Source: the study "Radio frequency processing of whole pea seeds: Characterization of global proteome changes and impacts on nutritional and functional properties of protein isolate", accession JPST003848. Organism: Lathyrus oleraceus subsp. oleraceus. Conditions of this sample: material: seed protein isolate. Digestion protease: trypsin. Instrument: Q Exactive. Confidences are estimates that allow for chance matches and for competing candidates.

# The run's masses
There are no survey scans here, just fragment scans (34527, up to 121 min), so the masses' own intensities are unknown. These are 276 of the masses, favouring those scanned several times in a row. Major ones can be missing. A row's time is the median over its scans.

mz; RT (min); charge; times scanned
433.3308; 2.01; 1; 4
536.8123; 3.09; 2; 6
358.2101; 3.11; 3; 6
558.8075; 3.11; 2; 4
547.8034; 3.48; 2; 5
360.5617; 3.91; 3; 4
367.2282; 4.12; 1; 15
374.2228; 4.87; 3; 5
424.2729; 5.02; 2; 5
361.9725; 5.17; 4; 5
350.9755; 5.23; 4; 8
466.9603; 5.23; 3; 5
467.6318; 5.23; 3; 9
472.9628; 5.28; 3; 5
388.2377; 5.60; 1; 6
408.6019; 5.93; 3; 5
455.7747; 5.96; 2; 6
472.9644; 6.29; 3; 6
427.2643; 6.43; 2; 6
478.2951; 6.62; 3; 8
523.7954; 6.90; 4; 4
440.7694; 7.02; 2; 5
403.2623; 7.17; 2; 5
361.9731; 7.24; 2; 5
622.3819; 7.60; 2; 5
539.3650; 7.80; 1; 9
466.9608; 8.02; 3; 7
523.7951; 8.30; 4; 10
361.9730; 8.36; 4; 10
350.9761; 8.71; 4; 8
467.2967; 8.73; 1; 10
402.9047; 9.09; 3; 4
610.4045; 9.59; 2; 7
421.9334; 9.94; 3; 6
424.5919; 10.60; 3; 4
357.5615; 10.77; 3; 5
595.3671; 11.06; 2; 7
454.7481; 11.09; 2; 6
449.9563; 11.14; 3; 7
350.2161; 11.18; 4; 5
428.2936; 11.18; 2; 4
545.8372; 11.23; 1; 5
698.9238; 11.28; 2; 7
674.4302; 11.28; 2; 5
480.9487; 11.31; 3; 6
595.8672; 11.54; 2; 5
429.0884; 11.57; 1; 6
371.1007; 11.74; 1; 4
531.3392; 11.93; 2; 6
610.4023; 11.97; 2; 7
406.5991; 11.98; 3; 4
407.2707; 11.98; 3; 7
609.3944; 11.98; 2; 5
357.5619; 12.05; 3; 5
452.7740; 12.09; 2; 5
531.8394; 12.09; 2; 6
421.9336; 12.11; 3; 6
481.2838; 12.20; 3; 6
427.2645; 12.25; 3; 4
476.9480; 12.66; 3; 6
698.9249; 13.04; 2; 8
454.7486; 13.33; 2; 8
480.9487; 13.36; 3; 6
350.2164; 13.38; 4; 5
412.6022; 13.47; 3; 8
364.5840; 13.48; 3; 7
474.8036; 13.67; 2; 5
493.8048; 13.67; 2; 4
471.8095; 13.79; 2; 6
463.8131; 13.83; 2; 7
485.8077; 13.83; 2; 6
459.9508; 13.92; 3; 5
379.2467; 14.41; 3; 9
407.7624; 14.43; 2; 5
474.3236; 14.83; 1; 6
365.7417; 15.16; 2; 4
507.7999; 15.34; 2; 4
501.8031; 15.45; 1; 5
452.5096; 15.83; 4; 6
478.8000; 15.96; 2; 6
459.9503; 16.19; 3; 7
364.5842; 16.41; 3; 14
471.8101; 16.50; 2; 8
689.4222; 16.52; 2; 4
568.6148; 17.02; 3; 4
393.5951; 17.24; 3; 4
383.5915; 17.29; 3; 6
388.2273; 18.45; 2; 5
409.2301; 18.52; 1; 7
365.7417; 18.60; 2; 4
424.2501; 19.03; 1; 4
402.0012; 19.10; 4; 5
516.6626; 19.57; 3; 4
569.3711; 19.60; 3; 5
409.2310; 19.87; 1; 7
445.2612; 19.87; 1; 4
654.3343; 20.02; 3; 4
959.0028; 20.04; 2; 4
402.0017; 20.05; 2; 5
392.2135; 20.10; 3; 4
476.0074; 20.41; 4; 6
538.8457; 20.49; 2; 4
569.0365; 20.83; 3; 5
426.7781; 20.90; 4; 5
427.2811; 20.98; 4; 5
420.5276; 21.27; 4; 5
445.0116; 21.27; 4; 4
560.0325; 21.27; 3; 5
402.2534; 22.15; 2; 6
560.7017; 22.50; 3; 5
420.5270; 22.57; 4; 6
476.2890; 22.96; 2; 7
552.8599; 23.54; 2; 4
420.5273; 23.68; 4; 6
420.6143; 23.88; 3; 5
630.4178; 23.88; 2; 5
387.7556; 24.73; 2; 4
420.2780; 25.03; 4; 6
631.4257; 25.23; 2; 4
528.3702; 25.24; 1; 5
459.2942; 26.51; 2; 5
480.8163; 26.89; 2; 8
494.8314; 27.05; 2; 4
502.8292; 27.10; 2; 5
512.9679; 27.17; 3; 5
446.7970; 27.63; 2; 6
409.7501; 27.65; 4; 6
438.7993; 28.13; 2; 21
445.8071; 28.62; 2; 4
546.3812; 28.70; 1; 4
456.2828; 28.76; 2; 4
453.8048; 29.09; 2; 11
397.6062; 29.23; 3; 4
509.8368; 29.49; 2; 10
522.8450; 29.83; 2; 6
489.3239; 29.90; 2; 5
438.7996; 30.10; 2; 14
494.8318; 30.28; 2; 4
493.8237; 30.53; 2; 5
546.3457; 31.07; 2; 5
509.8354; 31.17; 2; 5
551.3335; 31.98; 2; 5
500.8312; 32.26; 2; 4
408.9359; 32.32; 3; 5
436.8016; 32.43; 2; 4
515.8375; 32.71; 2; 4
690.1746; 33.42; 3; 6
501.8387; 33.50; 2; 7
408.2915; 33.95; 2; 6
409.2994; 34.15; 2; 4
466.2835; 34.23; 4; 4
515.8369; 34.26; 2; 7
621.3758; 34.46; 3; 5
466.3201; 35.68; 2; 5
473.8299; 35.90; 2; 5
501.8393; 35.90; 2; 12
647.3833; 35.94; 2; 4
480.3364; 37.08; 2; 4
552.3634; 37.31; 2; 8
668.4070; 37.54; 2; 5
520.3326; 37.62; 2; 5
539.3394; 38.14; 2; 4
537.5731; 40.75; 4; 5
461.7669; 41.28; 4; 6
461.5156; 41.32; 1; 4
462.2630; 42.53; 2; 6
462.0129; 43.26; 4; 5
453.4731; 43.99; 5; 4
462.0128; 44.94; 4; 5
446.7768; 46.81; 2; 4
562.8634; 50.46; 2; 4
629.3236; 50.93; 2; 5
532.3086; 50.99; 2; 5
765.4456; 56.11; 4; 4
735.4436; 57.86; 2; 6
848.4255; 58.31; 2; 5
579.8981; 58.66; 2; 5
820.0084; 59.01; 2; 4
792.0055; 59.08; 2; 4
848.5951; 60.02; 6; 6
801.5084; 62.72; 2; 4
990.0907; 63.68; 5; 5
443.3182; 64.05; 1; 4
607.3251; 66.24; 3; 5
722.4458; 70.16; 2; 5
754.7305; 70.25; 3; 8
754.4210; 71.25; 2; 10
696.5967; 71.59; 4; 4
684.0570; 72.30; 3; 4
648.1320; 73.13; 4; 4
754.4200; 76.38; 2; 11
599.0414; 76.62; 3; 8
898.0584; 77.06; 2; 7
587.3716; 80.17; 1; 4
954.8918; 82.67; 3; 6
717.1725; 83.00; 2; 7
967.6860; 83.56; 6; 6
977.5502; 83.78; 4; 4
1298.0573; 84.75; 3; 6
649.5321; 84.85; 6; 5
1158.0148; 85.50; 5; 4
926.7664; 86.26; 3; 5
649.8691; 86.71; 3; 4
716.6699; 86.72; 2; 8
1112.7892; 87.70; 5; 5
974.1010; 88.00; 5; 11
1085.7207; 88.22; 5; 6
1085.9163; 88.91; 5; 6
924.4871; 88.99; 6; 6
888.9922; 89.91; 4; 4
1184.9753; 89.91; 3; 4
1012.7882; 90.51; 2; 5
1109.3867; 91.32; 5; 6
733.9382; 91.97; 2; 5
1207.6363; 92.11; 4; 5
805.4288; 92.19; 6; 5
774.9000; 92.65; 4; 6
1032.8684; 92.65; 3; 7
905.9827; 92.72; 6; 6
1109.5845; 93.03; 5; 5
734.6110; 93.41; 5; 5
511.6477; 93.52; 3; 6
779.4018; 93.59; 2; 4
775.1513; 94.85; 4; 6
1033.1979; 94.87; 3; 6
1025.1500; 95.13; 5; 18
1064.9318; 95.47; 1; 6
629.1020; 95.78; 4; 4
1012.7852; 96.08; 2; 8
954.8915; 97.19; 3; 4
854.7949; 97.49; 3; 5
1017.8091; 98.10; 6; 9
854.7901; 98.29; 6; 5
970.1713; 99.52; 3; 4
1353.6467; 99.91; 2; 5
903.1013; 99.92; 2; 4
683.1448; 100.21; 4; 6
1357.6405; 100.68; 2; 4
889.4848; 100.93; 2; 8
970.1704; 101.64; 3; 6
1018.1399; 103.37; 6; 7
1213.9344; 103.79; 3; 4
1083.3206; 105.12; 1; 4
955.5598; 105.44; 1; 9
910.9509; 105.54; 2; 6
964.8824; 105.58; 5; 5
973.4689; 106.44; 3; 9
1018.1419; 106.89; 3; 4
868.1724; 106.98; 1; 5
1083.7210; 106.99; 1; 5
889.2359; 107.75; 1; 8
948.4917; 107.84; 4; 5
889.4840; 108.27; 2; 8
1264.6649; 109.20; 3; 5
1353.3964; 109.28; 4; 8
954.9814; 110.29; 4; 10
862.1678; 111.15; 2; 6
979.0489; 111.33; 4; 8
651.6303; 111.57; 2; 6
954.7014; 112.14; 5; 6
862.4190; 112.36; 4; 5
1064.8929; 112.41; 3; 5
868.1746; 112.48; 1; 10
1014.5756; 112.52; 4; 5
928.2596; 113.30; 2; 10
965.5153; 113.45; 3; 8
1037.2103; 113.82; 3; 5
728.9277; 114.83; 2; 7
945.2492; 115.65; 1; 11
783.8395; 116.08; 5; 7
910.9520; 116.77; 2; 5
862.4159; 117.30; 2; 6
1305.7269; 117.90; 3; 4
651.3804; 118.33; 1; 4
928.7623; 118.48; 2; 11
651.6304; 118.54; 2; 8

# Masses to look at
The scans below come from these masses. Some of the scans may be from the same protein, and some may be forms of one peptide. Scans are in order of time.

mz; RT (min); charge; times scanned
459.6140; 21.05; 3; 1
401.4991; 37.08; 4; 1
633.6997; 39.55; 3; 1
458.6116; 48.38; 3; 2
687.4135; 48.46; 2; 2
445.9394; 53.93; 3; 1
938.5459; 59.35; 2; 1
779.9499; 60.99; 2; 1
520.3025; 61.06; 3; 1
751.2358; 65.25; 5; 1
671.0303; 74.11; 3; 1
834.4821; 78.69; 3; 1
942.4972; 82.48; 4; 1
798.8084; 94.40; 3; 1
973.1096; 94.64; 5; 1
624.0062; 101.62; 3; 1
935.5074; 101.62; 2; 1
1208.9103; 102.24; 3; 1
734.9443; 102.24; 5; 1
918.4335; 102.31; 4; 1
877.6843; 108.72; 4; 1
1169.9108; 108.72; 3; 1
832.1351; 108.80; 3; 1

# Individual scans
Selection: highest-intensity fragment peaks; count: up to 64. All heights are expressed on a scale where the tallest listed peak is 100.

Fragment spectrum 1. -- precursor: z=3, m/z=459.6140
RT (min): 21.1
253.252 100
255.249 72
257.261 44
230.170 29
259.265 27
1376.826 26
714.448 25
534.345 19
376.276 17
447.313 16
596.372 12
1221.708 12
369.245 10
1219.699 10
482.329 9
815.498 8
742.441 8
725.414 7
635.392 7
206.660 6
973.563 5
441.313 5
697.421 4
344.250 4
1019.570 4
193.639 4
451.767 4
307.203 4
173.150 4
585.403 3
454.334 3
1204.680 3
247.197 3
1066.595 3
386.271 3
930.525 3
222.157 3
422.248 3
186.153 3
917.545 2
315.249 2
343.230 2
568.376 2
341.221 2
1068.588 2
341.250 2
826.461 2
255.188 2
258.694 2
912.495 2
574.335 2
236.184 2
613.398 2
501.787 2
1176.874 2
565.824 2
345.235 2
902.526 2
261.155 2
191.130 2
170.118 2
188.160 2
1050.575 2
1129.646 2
Proposed sequence: (tmt)-RINETSAK(tmt) - near certain
Explained peaks: b1++ at 193.639, cleaved tag at 230.170, b3++ at 307.203, y1 at 376.276, b1 at 386.271, b5++ at 422.248, y2 at 447.313, b2-NH3 at 482.329, y3 at 534.345, a3 at 585.403, b3-NH3 at 596.372, b3 at 613.398, y4 at 635.392, a4 at 714.448, b4-NH3 at 725.414, b4 at 742.441, b5-NH3 at 826.461, a6 at 902.526, b6 at 930.525, parent at 1376.826

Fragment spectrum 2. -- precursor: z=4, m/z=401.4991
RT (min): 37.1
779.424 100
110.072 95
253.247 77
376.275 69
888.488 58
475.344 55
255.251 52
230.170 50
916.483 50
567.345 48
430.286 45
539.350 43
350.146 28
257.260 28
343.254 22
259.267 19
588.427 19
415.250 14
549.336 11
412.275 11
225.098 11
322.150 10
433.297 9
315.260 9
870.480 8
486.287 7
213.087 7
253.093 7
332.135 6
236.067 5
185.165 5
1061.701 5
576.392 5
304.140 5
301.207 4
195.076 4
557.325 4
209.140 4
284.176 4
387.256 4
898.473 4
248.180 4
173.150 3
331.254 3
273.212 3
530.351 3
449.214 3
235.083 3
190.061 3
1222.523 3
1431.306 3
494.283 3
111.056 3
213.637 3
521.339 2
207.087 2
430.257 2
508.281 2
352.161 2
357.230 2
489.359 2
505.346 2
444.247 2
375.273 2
Proposed sequence: (tmt)-LSHPDHVLVK(tmt) - near certain
Explained peaks: H immonium at 110.072, SH-H2O internal at 207.087, PD internal at 213.087, SH internal at 225.098, cleaved tag at 230.170, DH internal at 253.093, b3++ at 284.176, SHP-H2O internal at 304.140, a1 at 315.260, SHP internal at 322.150, b1 at 343.254, HPD internal at 350.146, DHV internal at 352.161, y1 at 376.275, b2-H2O at 412.275, b2 at 430.286, PDHV internal at 449.214, y2 at 475.344, b7++ at 508.281, a3 at 539.350, b3-H2O at 549.336, b3 at 567.345, y3 at 588.427, b5 at 779.424, a6 at 888.488, b6-H2O at 898.473, b6 at 916.483

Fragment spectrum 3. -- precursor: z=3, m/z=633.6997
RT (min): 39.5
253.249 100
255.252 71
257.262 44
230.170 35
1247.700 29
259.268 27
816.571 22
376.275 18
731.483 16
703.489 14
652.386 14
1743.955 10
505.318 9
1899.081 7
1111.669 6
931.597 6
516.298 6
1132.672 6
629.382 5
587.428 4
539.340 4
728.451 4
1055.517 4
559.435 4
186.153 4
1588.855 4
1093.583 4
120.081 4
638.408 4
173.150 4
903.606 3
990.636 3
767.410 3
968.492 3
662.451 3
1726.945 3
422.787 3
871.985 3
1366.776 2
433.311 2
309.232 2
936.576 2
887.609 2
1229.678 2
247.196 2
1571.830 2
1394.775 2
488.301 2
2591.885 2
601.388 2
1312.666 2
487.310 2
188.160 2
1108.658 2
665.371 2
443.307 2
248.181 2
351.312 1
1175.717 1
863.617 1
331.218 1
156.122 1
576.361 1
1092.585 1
Proposed sequence: (tmt)-K(tmt)GSISSNDFEK(tmt) - near certain
Explained peaks: F immonium at 120.081, cleaved tag at 230.170, y1 at 376.275, b4++ at 422.787, y2-H2O at 487.310, y2 at 505.318, a1 at 559.435, b1 at 587.428, y3 at 652.386, a3 at 703.489, b3 at 731.483, y4 at 767.410, a5 at 903.606, b5 at 931.597, y6 at 968.492, y7 at 1055.517, b7 at 1132.672, b8-H2O at 1229.678, b8 at 1247.700, y10 at 1312.666, a9 at 1366.776, b9 at 1394.775, parent at 1899.081
Probably co-isolated: (tmt)-TGQLVYK(tmt)/2 at m/z 633.90, with b3 at 516.298, y2 at 539.340, b4 at 629.382, y3 at 638.408, b5 at 728.451, y6 at 936.576

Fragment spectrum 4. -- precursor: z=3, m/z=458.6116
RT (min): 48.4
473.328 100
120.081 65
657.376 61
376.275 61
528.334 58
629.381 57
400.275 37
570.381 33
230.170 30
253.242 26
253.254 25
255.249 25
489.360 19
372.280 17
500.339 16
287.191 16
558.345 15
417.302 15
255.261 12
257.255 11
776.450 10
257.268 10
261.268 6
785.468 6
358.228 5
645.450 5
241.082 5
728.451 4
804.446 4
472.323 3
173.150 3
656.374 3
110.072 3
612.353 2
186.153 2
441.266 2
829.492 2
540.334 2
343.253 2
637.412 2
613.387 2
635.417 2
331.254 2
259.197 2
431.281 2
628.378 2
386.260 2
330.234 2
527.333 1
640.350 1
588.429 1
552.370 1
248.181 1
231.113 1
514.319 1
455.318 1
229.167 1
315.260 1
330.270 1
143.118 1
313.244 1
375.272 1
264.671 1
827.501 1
Proposed sequence: (tmt)-GLQEFPPK(tmt) - near certain
Explained peaks: F immonium at 120.081, cleaved tag at 230.170, a1 at 259.197, b1 at 287.191, a2 at 372.280, y1 at 376.275, b2 at 400.275, y2-H2O at 455.318, y2 at 473.328, a3 at 500.339, b3 at 528.334, y3-H2O at 552.370, y3 at 570.381, a4 at 629.381, b4-NH3 at 640.350, b4 at 657.376, a5 at 776.450, b5 at 804.446

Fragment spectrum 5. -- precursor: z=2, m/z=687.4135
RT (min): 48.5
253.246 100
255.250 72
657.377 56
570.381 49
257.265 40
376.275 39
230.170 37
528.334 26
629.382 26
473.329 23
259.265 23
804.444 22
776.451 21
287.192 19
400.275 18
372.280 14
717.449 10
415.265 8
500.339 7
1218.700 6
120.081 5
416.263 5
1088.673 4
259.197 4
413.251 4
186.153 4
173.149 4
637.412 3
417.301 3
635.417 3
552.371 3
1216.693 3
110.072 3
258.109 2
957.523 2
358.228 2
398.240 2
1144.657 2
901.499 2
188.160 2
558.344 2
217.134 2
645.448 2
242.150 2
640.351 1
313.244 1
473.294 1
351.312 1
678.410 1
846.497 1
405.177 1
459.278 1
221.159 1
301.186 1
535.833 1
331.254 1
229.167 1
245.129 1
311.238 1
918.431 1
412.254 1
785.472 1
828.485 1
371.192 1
Same neutral mass as scan 4, at another charge and at about the same time. The peaks in common include scan 4's b1, b2, b3, b4, b5, y1, y2 and y3.
Proposed sequence: (tmt)-GLQEFPPK(tmt) - near certain
Explained peaks: F immonium at 120.081, FP-CO internal at 217.134, cleaved tag at 230.170, LQ internal at 242.150, FP internal at 245.129, QE internal at 258.109, a1 at 259.197, b1 at 287.192, LQE internal at 371.192, a2 at 372.280, y1 at 376.275, b2 at 400.275, QEF internal at 405.177, y2 at 473.329, a3 at 500.339, b3 at 528.334, y3-H2O at 552.371, y3 at 570.381, a4 at 629.382, b4-NH3 at 640.351, b4 at 657.377, parent-H2O++ at 678.410, y4 at 717.449, a5 at 776.451, b5 at 804.444, y5-H2O at 828.485, y5 at 846.497, b6 at 901.499, y6-NH3 at 957.523

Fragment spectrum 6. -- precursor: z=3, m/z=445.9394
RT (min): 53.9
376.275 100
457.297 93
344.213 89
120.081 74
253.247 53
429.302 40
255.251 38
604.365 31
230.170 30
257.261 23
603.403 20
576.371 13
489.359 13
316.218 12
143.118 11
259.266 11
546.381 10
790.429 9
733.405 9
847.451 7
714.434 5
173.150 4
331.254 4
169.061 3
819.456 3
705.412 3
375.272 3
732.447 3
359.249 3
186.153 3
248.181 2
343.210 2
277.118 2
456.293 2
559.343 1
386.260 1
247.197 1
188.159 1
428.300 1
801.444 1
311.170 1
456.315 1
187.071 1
Proposed sequence: (tmt)-NLFEGGIK(tmt) - near certain
Explained peaks: F immonium at 120.081, EG-H2O internal at 169.061, EG internal at 187.071, cleaved tag at 230.170, FE internal at 277.118, a1 at 316.218, b1 at 344.213, y1-NH3 at 359.249, y1 at 376.275, a2 at 429.302, b2 at 457.297, y2 at 489.359, y3 at 546.381, a3 at 576.371, y4 at 603.403, b3 at 604.365, a4 at 705.412, y5-H2O at 714.434, y5 at 732.447, b4 at 733.405, b5 at 790.429, a6 at 819.456, b6 at 847.451

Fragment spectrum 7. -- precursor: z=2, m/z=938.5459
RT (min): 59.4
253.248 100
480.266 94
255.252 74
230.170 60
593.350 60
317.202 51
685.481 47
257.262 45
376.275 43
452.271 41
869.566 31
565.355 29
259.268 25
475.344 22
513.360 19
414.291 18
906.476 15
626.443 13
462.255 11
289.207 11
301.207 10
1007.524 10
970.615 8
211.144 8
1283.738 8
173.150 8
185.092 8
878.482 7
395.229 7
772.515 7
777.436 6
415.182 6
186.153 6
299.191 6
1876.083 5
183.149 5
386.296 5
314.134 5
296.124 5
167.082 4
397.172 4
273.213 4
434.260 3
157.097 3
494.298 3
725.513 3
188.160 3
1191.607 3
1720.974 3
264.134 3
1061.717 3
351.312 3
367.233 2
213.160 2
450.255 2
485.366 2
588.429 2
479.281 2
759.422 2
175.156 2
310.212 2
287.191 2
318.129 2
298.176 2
Proposed sequence: (tmt)-SYLPSETPSPLVK(tmt) - near certain
Explained peaks: PS-CO internal at 157.097, PS-H2O internal at 167.082, LP-CO internal at 183.149, PS internal at 185.092, LP internal at 211.144, LV internal at 213.160, cleaved tag at 230.170, a1 at 289.207, PSE-H2O internal at 296.124, LPS internal at 298.176, PLV internal at 310.212, PSE internal at 314.134, b1 at 317.202, SET internal at 318.129, y1 at 376.275, PSPL internal at 395.229, PSET internal at 415.182, a2 at 452.271, b2-H2O at 462.255, y2 at 475.344, b2 at 480.266, PSPLV internal at 494.298, a3 at 565.355, y3 at 588.429, b3 at 593.350, y4 at 685.481, b5-H2O at 759.422, y5 at 772.515, b5 at 777.436, y6 at 869.566, a6 at 878.482, b6 at 906.476, y7 at 970.615, b7 at 1007.524, b9 at 1191.607, y10 at 1283.738, parent at 1876.083

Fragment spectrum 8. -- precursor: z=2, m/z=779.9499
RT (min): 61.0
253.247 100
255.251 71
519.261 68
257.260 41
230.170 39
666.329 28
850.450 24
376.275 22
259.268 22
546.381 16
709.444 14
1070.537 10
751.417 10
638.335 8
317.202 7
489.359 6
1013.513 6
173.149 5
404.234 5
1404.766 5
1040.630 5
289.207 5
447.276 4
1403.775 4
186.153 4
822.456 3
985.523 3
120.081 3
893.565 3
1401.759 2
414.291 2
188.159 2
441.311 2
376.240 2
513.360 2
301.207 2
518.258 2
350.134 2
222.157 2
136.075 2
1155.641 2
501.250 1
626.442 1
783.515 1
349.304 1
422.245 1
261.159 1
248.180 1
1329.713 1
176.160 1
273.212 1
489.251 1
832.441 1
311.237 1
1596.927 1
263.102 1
Proposed sequence: (tmt)-SSDFLAYGIK(tmt) - near certain
Explained peaks: F immonium at 120.081, Y immonium at 136.075, cleaved tag at 230.170, a1 at 289.207, b1 at 317.202, SDF internal at 350.134, a2 at 376.240, y1 at 376.275, b2 at 404.234, y2 at 489.359, b3-H2O at 501.250, b3 at 519.261, y3 at 546.381, a4 at 638.335, b4 at 666.329, y4 at 709.444, a6 at 822.456, b6-H2O at 832.441, b6 at 850.450, y6 at 893.565, a7 at 985.523, b7 at 1013.513, y7 at 1040.630, b8 at 1070.537

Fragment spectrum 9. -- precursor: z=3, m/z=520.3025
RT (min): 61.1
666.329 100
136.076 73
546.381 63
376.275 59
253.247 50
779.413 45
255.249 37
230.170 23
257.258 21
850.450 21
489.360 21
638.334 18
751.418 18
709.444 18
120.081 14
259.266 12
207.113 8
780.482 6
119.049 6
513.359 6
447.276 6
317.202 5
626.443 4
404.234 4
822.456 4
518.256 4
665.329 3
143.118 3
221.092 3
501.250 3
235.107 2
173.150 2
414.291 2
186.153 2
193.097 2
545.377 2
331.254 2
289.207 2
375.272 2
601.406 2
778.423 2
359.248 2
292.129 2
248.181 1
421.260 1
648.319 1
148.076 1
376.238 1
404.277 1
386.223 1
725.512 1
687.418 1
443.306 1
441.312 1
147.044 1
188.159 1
The same neutral mass as scan 8, in a different charge state and at about the same time. Shared peaks include that scan's b1, b2, b4, b6, y1, y2, y3 and y4.
Proposed sequence: (tmt)-SSDFLAYGIK(tmt) - near certain
Explained peaks: F immonium at 120.081, Y immonium at 136.076, YG-CO internal at 193.097, AY-CO internal at 207.113, YG internal at 221.092, cleaved tag at 230.170, AY internal at 235.107, a1 at 289.207, AYG internal at 292.129, b1 at 317.202, y1-NH3 at 359.248, a2 at 376.238, y1 at 376.275, b2-H2O at 386.223, b2 at 404.234, y2 at 489.360, b3-H2O at 501.250, y3 at 546.381, a4 at 638.334, b4-H2O at 648.319, b4 at 666.329, y4 at 709.444, a5 at 751.418, b5 at 779.413, y5 at 780.482, a6 at 822.456, b6 at 850.450

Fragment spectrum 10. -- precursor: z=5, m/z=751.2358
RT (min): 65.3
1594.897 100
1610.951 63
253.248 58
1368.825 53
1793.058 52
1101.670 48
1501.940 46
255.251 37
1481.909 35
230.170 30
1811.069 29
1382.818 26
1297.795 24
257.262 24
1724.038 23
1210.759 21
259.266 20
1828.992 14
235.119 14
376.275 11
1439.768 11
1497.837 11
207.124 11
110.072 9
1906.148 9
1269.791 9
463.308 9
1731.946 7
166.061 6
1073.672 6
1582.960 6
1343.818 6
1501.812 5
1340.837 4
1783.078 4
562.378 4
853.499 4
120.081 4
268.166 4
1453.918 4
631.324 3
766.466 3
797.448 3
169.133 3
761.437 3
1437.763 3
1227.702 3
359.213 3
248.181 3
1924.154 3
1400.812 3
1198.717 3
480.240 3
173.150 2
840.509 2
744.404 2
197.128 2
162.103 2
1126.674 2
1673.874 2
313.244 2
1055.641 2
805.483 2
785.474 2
Proposed sequence: (tmt)-ENGTLK(tmt)PVAIELSLPHPDGDK(tmt)SGFVSK(tmt) - near certain
Explained peaks: H immonium at 110.072, F immonium at 120.081, PV-CO internal at 169.133, PV internal at 197.128, PH-CO internal at 207.124, cleaved tag at 230.170, PH internal at 235.119, PVA internal at 268.166, b1 at 359.213, y1 at 376.275, y2 at 463.308, y3 at 562.378, b4 at 631.324, b5 at 744.404, y5 at 766.466, y6 at 853.499, a6 at 1073.672, b6 at 1101.670, b7 at 1198.717, y7 at 1210.759, a8 at 1269.791, b8 at 1297.795, a9 at 1340.837, b9 at 1368.825, y9 at 1382.818, a10 at 1453.918, b10 at 1481.909, y10 at 1497.837, a11 at 1582.960, y11 at 1594.897, b11 at 1610.951, b12 at 1724.038, y12 at 1731.946, a13 at 1783.078, b13-H2O at 1793.058, b13 at 1811.069, y13 at 1828.992, b14-H2O at 1906.148, b14 at 1924.154

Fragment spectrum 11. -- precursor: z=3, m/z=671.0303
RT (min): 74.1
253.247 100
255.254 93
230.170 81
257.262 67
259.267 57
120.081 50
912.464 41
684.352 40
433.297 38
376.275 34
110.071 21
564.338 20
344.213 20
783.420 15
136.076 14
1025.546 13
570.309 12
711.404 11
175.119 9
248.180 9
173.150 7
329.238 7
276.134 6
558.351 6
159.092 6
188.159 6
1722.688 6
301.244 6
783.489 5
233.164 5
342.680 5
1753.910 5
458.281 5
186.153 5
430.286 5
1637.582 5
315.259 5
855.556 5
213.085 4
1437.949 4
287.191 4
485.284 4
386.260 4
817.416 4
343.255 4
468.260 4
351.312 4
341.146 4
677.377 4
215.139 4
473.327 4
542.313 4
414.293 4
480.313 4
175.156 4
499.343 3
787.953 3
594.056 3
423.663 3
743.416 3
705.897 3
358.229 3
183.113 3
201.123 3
Proposed sequence: (tmt)-NPENVELFQFMGK(tmt) - near certain
Explained peaks: F immonium at 120.081, cleaved tag at 230.170, PEN internal at 341.146, b1 at 344.213, y1 at 376.275, y2 at 433.297, a3 at 542.313, y3 at 564.338, b3 at 570.309, b4 at 684.352, y4 at 711.404, b5 at 783.420, b6 at 912.464, b7 at 1025.546

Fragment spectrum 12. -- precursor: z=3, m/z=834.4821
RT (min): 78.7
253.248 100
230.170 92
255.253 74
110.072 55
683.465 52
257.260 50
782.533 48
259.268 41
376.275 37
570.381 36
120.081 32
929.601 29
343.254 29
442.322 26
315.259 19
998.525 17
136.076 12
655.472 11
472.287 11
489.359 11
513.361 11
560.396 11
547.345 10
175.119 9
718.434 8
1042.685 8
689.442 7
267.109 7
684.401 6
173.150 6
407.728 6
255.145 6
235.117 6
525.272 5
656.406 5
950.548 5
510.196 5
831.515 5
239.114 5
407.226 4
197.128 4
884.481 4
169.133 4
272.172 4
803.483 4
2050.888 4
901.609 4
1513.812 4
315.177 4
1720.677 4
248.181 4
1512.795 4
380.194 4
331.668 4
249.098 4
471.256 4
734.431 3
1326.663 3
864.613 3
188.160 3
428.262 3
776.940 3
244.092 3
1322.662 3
Proposed sequence: (tmt)-LVAGIVFLHEQDFNEALK(tmt) - near certain
Explained peaks: H immonium at 110.072, F immonium at 120.081, cleaved tag at 230.170, HE-CO internal at 239.114, QD internal at 244.092, HE-H2O internal at 249.098, HE internal at 267.109, a1 at 315.259, b1 at 343.254, y1 at 376.275, LHE internal at 380.194, b2 at 442.322, y2 at 489.359, HEQD internal at 510.196, b3 at 513.361, y3 at 560.396, b4 at 570.381, a5 at 655.472, b5 at 683.465, y4 at 689.442, b6 at 782.533, y5 at 803.483, a7 at 901.609, b7 at 929.601, y6 at 950.548, b16-NH3++ at 998.525, b8 at 1042.685

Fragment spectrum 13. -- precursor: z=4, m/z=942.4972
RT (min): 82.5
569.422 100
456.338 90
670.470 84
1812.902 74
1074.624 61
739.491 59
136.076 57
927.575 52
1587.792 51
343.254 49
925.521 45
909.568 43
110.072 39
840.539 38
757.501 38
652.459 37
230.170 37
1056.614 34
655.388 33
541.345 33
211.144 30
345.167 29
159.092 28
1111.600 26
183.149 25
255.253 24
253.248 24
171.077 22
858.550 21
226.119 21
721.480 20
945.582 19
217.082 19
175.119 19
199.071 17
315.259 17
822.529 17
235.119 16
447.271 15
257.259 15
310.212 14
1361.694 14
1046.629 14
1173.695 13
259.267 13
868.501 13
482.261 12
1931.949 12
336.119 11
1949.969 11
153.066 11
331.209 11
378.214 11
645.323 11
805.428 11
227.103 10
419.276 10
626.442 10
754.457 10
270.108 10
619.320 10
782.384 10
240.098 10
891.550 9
Proposed sequence: (tmt)-ILLTSTSEVYGDPLVHPQPESYWGNVNPIGVR - near certain
Explained peaks: H immonium at 110.072, Y immonium at 136.076, W immonium at 159.092, y1 at 175.119, PL-CO internal at 183.149, SE-H2O internal at 199.071, PL internal at 211.144, SE internal at 217.082, PQ internal at 226.119, PE internal at 227.103, cleaved tag at 230.170, HP internal at 235.119, GDP internal at 270.108, PLV internal at 310.212, a1 at 315.259, y3 at 331.209, YGD internal at 336.119, b1 at 343.254, PLVH internal at 447.271, b2 at 456.338, y5 at 541.345, b3 at 569.422, b4-H2O at 652.459, y6 at 655.388, b4 at 670.470, b5-H2O at 739.491, y7 at 754.457, b5 at 757.501, b6-H2O at 840.539, b6 at 858.550, y8 at 868.501, y9 at 925.521, b7-H2O at 927.575, b7 at 945.582, a8 at 1046.629, b8-H2O at 1056.614, b8 at 1074.624, y10 at 1111.600, b9 at 1173.695, y12 at 1361.694, y14 at 1587.792, y16 at 1812.902, y17-H2O at 1931.949, y17 at 1949.969

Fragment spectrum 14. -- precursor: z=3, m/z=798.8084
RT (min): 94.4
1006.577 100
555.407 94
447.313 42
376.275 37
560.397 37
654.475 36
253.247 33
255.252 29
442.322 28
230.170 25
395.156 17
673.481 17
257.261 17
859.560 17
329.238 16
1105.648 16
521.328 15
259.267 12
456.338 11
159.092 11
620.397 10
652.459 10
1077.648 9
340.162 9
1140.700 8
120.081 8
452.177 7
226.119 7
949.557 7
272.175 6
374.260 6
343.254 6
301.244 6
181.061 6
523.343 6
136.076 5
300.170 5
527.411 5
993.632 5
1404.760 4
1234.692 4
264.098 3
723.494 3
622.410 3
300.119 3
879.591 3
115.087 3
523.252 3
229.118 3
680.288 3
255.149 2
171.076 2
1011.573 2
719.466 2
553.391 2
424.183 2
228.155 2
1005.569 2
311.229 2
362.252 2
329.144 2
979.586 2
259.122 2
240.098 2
Proposed sequence: (tmt)-VILPAD(-h2o)EGVESTIWLLAK(tmt) - toss-up / (tmt)-VILPADE(-h2o)GVESTIWLLAK(tmt) - long shot
Explained peaks (top candidate): W immonium at 159.092, VE internal at 229.118, cleaved tag at 230.170, IW-CO internal at 272.175, IW internal at 300.170, a1 at 301.244, b1 at 329.238, y1 at 376.275, PAD(-h2o)E internal at 395.156, b2 at 442.322, y2 at 447.313, PAD(-h2o)EG internal at 452.177, a3 at 527.411, b3 at 555.407, y3 at 560.397, b4 at 652.459, y4 at 673.481, b5 at 723.494, y5 at 859.560, b7 at 949.557, b8 at 1006.577, a9 at 1077.648, b9 at 1105.648, b10 at 1234.692, b12-H2O at 1404.760

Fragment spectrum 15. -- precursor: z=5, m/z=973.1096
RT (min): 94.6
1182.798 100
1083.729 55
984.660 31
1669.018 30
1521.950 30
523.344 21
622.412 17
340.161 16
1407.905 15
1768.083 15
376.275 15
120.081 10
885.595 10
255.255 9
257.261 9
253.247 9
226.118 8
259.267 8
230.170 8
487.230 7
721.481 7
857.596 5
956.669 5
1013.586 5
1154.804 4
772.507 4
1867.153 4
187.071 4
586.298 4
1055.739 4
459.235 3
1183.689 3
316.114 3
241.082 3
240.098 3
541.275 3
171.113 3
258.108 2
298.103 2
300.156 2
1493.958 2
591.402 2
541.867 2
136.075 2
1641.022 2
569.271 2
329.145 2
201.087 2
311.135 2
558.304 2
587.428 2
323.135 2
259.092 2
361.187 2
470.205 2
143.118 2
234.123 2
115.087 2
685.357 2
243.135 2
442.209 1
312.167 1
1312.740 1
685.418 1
Proposed sequence: no reliable match
Seems to contain ions of: (tmt)-K(tmt)GQLVVVPQNFVVAEQAGEEEGLEYVVFK(tmt)/4 at m/z 974.05, with y1 at 376.275, y2 at 523.344, y3 at 622.412, y4 at 721.481, b3 at 772.507, b4 at 885.595, b5 at 984.660, y6 at 1013.586, b6 at 1083.729, b7 at 1182.798, y8 at 1183.689, y9 at 1312.740, b9 at 1407.905, b10 at 1521.950, b11 at 1669.018, b12 at 1768.083, b13 at 1867.153

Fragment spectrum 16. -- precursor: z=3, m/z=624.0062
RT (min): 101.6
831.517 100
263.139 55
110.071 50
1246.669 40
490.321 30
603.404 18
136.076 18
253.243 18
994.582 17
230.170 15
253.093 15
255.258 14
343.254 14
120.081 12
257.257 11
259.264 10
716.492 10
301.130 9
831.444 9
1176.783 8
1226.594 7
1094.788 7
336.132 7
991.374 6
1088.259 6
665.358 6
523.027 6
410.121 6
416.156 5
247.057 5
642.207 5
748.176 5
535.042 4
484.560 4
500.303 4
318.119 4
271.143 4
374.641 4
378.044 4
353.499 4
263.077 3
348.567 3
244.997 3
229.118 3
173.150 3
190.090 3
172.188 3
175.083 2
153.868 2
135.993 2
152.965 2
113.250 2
Proposed sequence: (tmt)-LFILDYHDTFIPF - near certain
Explained peaks: H immonium at 110.071, F immonium at 120.081, Y immonium at 136.076, LD internal at 229.118, cleaved tag at 230.170, HD internal at 253.093, y2 at 263.139, YH internal at 301.130, b1 at 343.254, DYH internal at 416.156, b2 at 490.321, b3 at 603.404, b9-H2O++ at 665.358, b4 at 716.492, b5 at 831.517, b6 at 994.582, b8 at 1246.669

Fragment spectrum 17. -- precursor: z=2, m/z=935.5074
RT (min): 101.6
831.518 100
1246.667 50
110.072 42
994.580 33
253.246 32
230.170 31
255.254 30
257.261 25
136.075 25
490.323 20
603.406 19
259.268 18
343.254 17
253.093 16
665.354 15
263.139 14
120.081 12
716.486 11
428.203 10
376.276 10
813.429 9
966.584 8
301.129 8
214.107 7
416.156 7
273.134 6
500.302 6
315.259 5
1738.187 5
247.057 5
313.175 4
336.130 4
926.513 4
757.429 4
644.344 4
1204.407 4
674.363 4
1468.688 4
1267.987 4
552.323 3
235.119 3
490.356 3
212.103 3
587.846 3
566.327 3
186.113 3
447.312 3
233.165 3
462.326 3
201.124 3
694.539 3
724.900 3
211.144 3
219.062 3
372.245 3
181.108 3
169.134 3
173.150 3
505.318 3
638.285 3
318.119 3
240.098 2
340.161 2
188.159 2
Same neutral mass as scan 16, in a different charge state and at about the same time. Shared peaks include scan 16's b1, b2, b3, b4, b5, b6, b8 and y2.
Proposed sequence: (tmt)-LFILDYHDTFIPF - near certain
Explained peaks: H immonium at 110.072, F immonium at 120.081, Y immonium at 136.075, IP internal at 211.144, cleaved tag at 230.170, HD internal at 253.093, y2 at 263.139, YH-CO internal at 273.134, YH internal at 301.129, a1 at 315.259, b1 at 343.254, DYH internal at 416.156, a2 at 462.326, b2 at 490.323, b7++ at 566.327, b3 at 603.406, b9-H2O++ at 665.354, b9++ at 674.363, b4 at 716.486, b5 at 831.518, a6 at 966.584, b6 at 994.580, b8 at 1246.667

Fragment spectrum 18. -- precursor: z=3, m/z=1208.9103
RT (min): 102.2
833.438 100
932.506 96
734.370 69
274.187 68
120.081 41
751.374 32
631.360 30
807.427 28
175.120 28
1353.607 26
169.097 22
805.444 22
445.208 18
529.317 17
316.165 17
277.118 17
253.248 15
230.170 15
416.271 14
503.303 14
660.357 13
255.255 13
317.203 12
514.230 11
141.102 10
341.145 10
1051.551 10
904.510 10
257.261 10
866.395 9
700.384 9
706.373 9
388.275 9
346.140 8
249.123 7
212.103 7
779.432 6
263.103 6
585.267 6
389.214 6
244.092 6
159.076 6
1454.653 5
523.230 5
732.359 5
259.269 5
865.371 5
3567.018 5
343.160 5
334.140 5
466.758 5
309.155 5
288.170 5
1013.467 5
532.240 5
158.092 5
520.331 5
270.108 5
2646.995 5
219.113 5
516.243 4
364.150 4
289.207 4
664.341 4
Proposed sequence: [+229.1629]-SVSQCVVPAFESAFDLNFTPNEFDSFQDVR - very likely
Explained peaks: F immonium at 120.081, PA-CO internal at 141.102, y1-NH3 at 158.092, SA internal at 159.076, PA internal at 169.097, y1 at 175.120, PN internal at 212.103, AF internal at 219.113, cleaved tag at 230.170, NE internal at 244.092, FT internal at 249.123, FD internal at 263.103, y2 at 274.187, FE internal at 277.118, a1 at 289.207, PAF internal at 316.165, b1 at 317.203, AFD internal at 334.140, PNE internal at 341.145, DLN internal at 343.160, FES-H2O internal at 346.140, FES internal at 364.150, a2 at 388.275, y3 at 389.214, b2 at 416.271, PAFE internal at 445.208, b3 at 503.303, PAFES internal at 532.240, b4 at 631.360, y5 at 664.341, a5 at 706.373, b5 at 734.370, y6 at 751.374, a6 at 805.444, b6 at 833.438, y7 at 866.395, a7 at 904.510, b7 at 932.506, y8 at 1013.467, y11 at 1353.607, y12 at 1454.653

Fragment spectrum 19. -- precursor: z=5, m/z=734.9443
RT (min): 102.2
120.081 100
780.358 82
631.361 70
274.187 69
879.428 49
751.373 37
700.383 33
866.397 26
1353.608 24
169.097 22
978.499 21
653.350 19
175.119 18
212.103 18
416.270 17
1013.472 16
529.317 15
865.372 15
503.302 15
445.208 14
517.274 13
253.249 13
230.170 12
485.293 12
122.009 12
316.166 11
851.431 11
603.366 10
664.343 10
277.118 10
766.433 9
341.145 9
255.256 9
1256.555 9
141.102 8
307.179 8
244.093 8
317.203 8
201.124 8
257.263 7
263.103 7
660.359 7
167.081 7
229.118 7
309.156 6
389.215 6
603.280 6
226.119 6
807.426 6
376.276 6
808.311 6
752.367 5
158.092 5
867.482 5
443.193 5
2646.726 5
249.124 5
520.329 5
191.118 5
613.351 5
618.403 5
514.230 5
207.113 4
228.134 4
Against scan 18, this peptide measures about 45.98 Da heavier. The peaks in common include scan 18's y1, y2, y3, y5, y6, y7, y8 and y11. Shifted by that mass: that scan's b5 to 780.358, b6 to 879.428, b7 to 978.499.
Proposed sequence: [+229.1629]-SVSQC[+45.9877]VVPAFESAFDLNFTPNEFDSFQDVR - very likely
Explained peaks: F immonium at 120.081, PA-CO internal at 141.102, y1-NH3 at 158.092, PA internal at 169.097, y1 at 175.119, DL-CO internal at 201.124, PN internal at 212.103, LN internal at 228.134, DL internal at 229.118, cleaved tag at 230.170, NE internal at 244.093, FT internal at 249.124, FD internal at 263.103, y2 at 274.187, FE internal at 277.118, PAF internal at 316.166, b1 at 317.203, PNE internal at 341.145, y3 at 389.215, b2 at 416.270, PAFE internal at 445.208, b3-H2O at 485.293, b3 at 503.302, y4 at 517.274, PAFESA internal at 603.280, a4 at 603.366, b4-H2O at 613.351, b4 at 631.361, y5 at 664.343, y6 at 751.373, a5 at 752.367, b5 at 780.358, a6 at 851.431, y7 at 866.397, b6 at 879.428, b7 at 978.499, y8 at 1013.472, y10 at 1256.555, y11 at 1353.608

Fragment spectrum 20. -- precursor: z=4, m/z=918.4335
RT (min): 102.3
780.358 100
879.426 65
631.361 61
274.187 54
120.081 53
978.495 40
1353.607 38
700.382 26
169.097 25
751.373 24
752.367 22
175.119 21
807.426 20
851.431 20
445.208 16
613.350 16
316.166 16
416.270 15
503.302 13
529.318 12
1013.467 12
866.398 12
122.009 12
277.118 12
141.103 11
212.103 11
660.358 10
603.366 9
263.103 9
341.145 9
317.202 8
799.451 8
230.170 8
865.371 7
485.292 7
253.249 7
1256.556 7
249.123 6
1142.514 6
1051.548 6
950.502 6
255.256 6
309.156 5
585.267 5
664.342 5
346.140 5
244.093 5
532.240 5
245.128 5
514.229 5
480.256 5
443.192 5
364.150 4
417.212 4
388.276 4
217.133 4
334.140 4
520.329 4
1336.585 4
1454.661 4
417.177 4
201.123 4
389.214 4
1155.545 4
Same neutral mass as scan 19, at another charge and at about the same time. The peaks in common include scan 19's y2, y3, y5, y6, y7, y8, y10 and y11.
Proposed sequence: [+229.1629]-SVSQC[+45.9877]VVPAFESAFDLNFTPNEFDSFQDVR - very likely
Explained peaks: F immonium at 120.081, PA-CO internal at 141.103, PA internal at 169.097, y1 at 175.119, PN internal at 212.103, cleaved tag at 230.170, NE internal at 244.093, FT internal at 249.123, FD internal at 263.103, y2 at 274.187, FE internal at 277.118, PAF internal at 316.166, b1 at 317.202, AFD internal at 334.140, PNE internal at 341.145, FES-H2O internal at 346.140, FES internal at 364.150, a2 at 388.276, y3 at 389.214, b2 at 416.270, PAFE internal at 445.208, b3-H2O at 485.292, b3 at 503.302, PAFES internal at 532.240, a4 at 603.366, b4-H2O at 613.350, b4 at 631.361, y5 at 664.342, y6 at 751.373, a5 at 752.367, b5 at 780.358, a6 at 851.431, y7 at 866.398, b6 at 879.426, a7 at 950.502, b7 at 978.495, y8 at 1013.467, y9 at 1142.514, y10 at 1256.556, y11-NH3 at 1336.585, y11 at 1353.607, y12 at 1454.661

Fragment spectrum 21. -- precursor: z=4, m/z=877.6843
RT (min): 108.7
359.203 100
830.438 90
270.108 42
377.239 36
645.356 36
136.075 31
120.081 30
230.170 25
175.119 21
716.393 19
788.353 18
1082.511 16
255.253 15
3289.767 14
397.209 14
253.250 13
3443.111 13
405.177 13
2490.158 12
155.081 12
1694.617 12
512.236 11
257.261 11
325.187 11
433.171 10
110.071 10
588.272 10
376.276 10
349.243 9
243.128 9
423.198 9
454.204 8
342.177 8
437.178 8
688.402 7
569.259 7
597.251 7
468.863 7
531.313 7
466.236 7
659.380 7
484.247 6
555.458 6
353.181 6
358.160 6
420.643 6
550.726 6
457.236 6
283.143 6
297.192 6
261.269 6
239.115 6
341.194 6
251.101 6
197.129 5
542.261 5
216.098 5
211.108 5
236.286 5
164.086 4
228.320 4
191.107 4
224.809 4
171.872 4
Proposed sequence: (tmt)-FPGNANPGDYFFGPGLEDLIQQLAENDPSR - very likely
Explained peaks: F immonium at 120.081, Y immonium at 136.075, PG internal at 155.081, y1 at 175.119, cleaved tag at 230.170, PGD internal at 270.108, GPGL internal at 325.187, y3-H2O at 341.194, y3-NH3 at 342.177, a1 at 349.243, LED internal at 358.160, y3 at 359.203, b1 at 377.239, PGLE internal at 397.209, PGDY internal at 433.171, PGNAN internal at 454.204, PGLED internal at 512.236, b3 at 531.313, y5 at 588.272, b4 at 645.356, a5 at 688.402, b5 at 716.393, y7 at 788.353, b6 at 830.438, b9-NH3 at 1082.511

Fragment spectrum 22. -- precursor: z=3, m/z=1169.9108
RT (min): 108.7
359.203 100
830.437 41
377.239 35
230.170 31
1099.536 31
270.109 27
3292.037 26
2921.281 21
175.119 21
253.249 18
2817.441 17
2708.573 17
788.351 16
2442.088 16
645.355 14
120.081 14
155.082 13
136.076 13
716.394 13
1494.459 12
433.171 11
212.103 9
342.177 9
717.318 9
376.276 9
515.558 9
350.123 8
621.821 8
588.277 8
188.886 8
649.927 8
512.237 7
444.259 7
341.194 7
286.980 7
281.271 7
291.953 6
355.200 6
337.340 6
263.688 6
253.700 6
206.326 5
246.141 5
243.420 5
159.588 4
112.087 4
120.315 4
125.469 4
The same neutral mass as scan 21, in a different charge state and at about the same time. Shared peaks include that scan's b1, b4, b5, b6, y1, y3, y5 and y7.
Proposed sequence: (tmt)-FPGNANPGDYFFGPGLEDLIQQLAENDPSR - very likely
Explained peaks: R-NH3 immonium at 112.087, F immonium at 120.081, Y immonium at 136.076, PG internal at 155.082, y1 at 175.119, NP internal at 212.103, cleaved tag at 230.170, PGD internal at 270.109, y3-H2O at 341.194, y3-NH3 at 342.177, y3 at 359.203, b1 at 377.239, PGDY internal at 433.171, PGLED internal at 512.237, y5 at 588.277, b4 at 645.355, b5 at 716.394, y6 at 717.318, y7 at 788.351, b6 at 830.437, b9 at 1099.536

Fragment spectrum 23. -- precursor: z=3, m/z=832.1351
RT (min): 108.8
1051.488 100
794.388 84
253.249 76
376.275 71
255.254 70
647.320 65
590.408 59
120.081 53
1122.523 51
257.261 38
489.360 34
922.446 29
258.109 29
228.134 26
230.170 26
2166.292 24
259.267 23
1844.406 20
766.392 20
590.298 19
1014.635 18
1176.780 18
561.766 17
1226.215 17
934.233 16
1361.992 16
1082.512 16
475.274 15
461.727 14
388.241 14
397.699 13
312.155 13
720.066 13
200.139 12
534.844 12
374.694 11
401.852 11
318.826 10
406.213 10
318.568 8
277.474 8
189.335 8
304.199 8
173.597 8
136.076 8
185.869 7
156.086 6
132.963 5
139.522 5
Proposed sequence: (tmt)-SASDGFQEAINLLESLTLK(tmt) - near certain
Explained peaks: F immonium at 120.081, IN-CO internal at 200.139, IN internal at 228.134, cleaved tag at 230.170, QE internal at 258.109, y1 at 376.275, b2 at 388.241, b3 at 475.274, y2 at 489.360, b4 at 590.298, y3 at 590.408, b5 at 647.320, a6 at 766.392, b6 at 794.388, b7 at 922.446, y7-H2O at 1014.635, b8 at 1051.488, b9 at 1122.523

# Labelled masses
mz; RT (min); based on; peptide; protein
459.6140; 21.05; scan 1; (tmt)-RINETSAK(tmt); LOX1.2
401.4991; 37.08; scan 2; (tmt)-LSHPDHVLVK(tmt); Coatomer subunit epsilon (A0A9D5BNB9)
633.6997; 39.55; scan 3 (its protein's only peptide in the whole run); (tmt)-K(tmt)GSISSNDFEK(tmt); OEP16 (rests on one peptide)
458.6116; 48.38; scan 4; (tmt)-GLQEFPPK(tmt); LOX1.2
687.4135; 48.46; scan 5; (tmt)-GLQEFPPK(tmt); LOX1.2
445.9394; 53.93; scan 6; (tmt)-NLFEGGIK(tmt); LOX1.2
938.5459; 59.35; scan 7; (tmt)-SYLPSETPSPLVK(tmt); LOX1.2
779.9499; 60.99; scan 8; (tmt)-SSDFLAYGIK(tmt); LOX1.2
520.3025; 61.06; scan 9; (tmt)-SSDFLAYGIK(tmt); LOX1.2
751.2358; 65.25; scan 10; (tmt)-ENGTLK(tmt)PVAIELSLPHPDGDK(tmt)SGFVSK(tmt); LOX1.2
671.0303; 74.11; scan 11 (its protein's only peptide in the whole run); (tmt)-NPENVELFQFMGK(tmt); methionine--tRNA ligase (A0A9D4ZZL0) (rests on one peptide)
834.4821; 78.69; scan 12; (tmt)-LVAGIVFLHEQDFNEALK(tmt); Coatomer subunit epsilon (A0A9D5BNB9)
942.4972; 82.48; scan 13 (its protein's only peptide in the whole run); (tmt)-ILLTSTSEVYGDPLVHPQPESYWGNVNPIGVR; UDP-glucuronate decarboxylase (A0A9D4X711) (rests on one peptide)
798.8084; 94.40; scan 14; (tmt)-VILPAD(-h2o)EGVESTIWLLAK(tmt) (site uncertain); LOX1.2
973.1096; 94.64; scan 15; not assigned; -
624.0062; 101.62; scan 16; (tmt)-LFILDYHDTFIPF; LOX1.2
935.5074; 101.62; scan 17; (tmt)-LFILDYHDTFIPF; LOX1.2
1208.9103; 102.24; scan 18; [+229.1629]-SVSQCVVPAFESAFDLNFTPNEFDSFQDVR; LOX1.2
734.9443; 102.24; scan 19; [+229.1629]-SVSQC[+45.9877]VVPAFESAFDLNFTPNEFDSFQDVR; LOX1.2
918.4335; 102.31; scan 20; [+229.1629]-SVSQC[+45.9877]VVPAFESAFDLNFTPNEFDSFQDVR; LOX1.2
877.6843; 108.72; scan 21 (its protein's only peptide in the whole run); (tmt)-FPGNANPGDYFFGPGLEDLIQQLAENDPSR; RING-type E3 ubiquitin transferase (A0A9D5GY20) (rests on one peptide)
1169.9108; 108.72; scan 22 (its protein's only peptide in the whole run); (tmt)-FPGNANPGDYFFGPGLEDLIQQLAENDPSR; RING-type E3 ubiquitin transferase (A0A9D5GY20) (rests on one peptide)
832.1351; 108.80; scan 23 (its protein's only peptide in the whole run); (tmt)-SASDGFQEAINLLESLTLK(tmt); Methyltransferase type 11 domain-containing protein (A0A9D4ZTC1) (rests on one peptide)

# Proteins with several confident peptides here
- Scans 1, 4, 5, 6, 7, 8, 9, 10, 14, 16, 17, 18, 19 and 20: 9 peptides of Seed linoleate 9S-lipoxygenase-2 (LOX1.2, P14856). These scans cover residues 174-186, 277-324, 387-394, 430-442, 445-452 and 464-508 of its 864 residues.
- Scans 2 and 12: 2 peptides of Coatomer subunit epsilon (KIW84_014512, A0A9D5BNB9). These scans cover residues 108-125 and 263-272 of its 289 residues.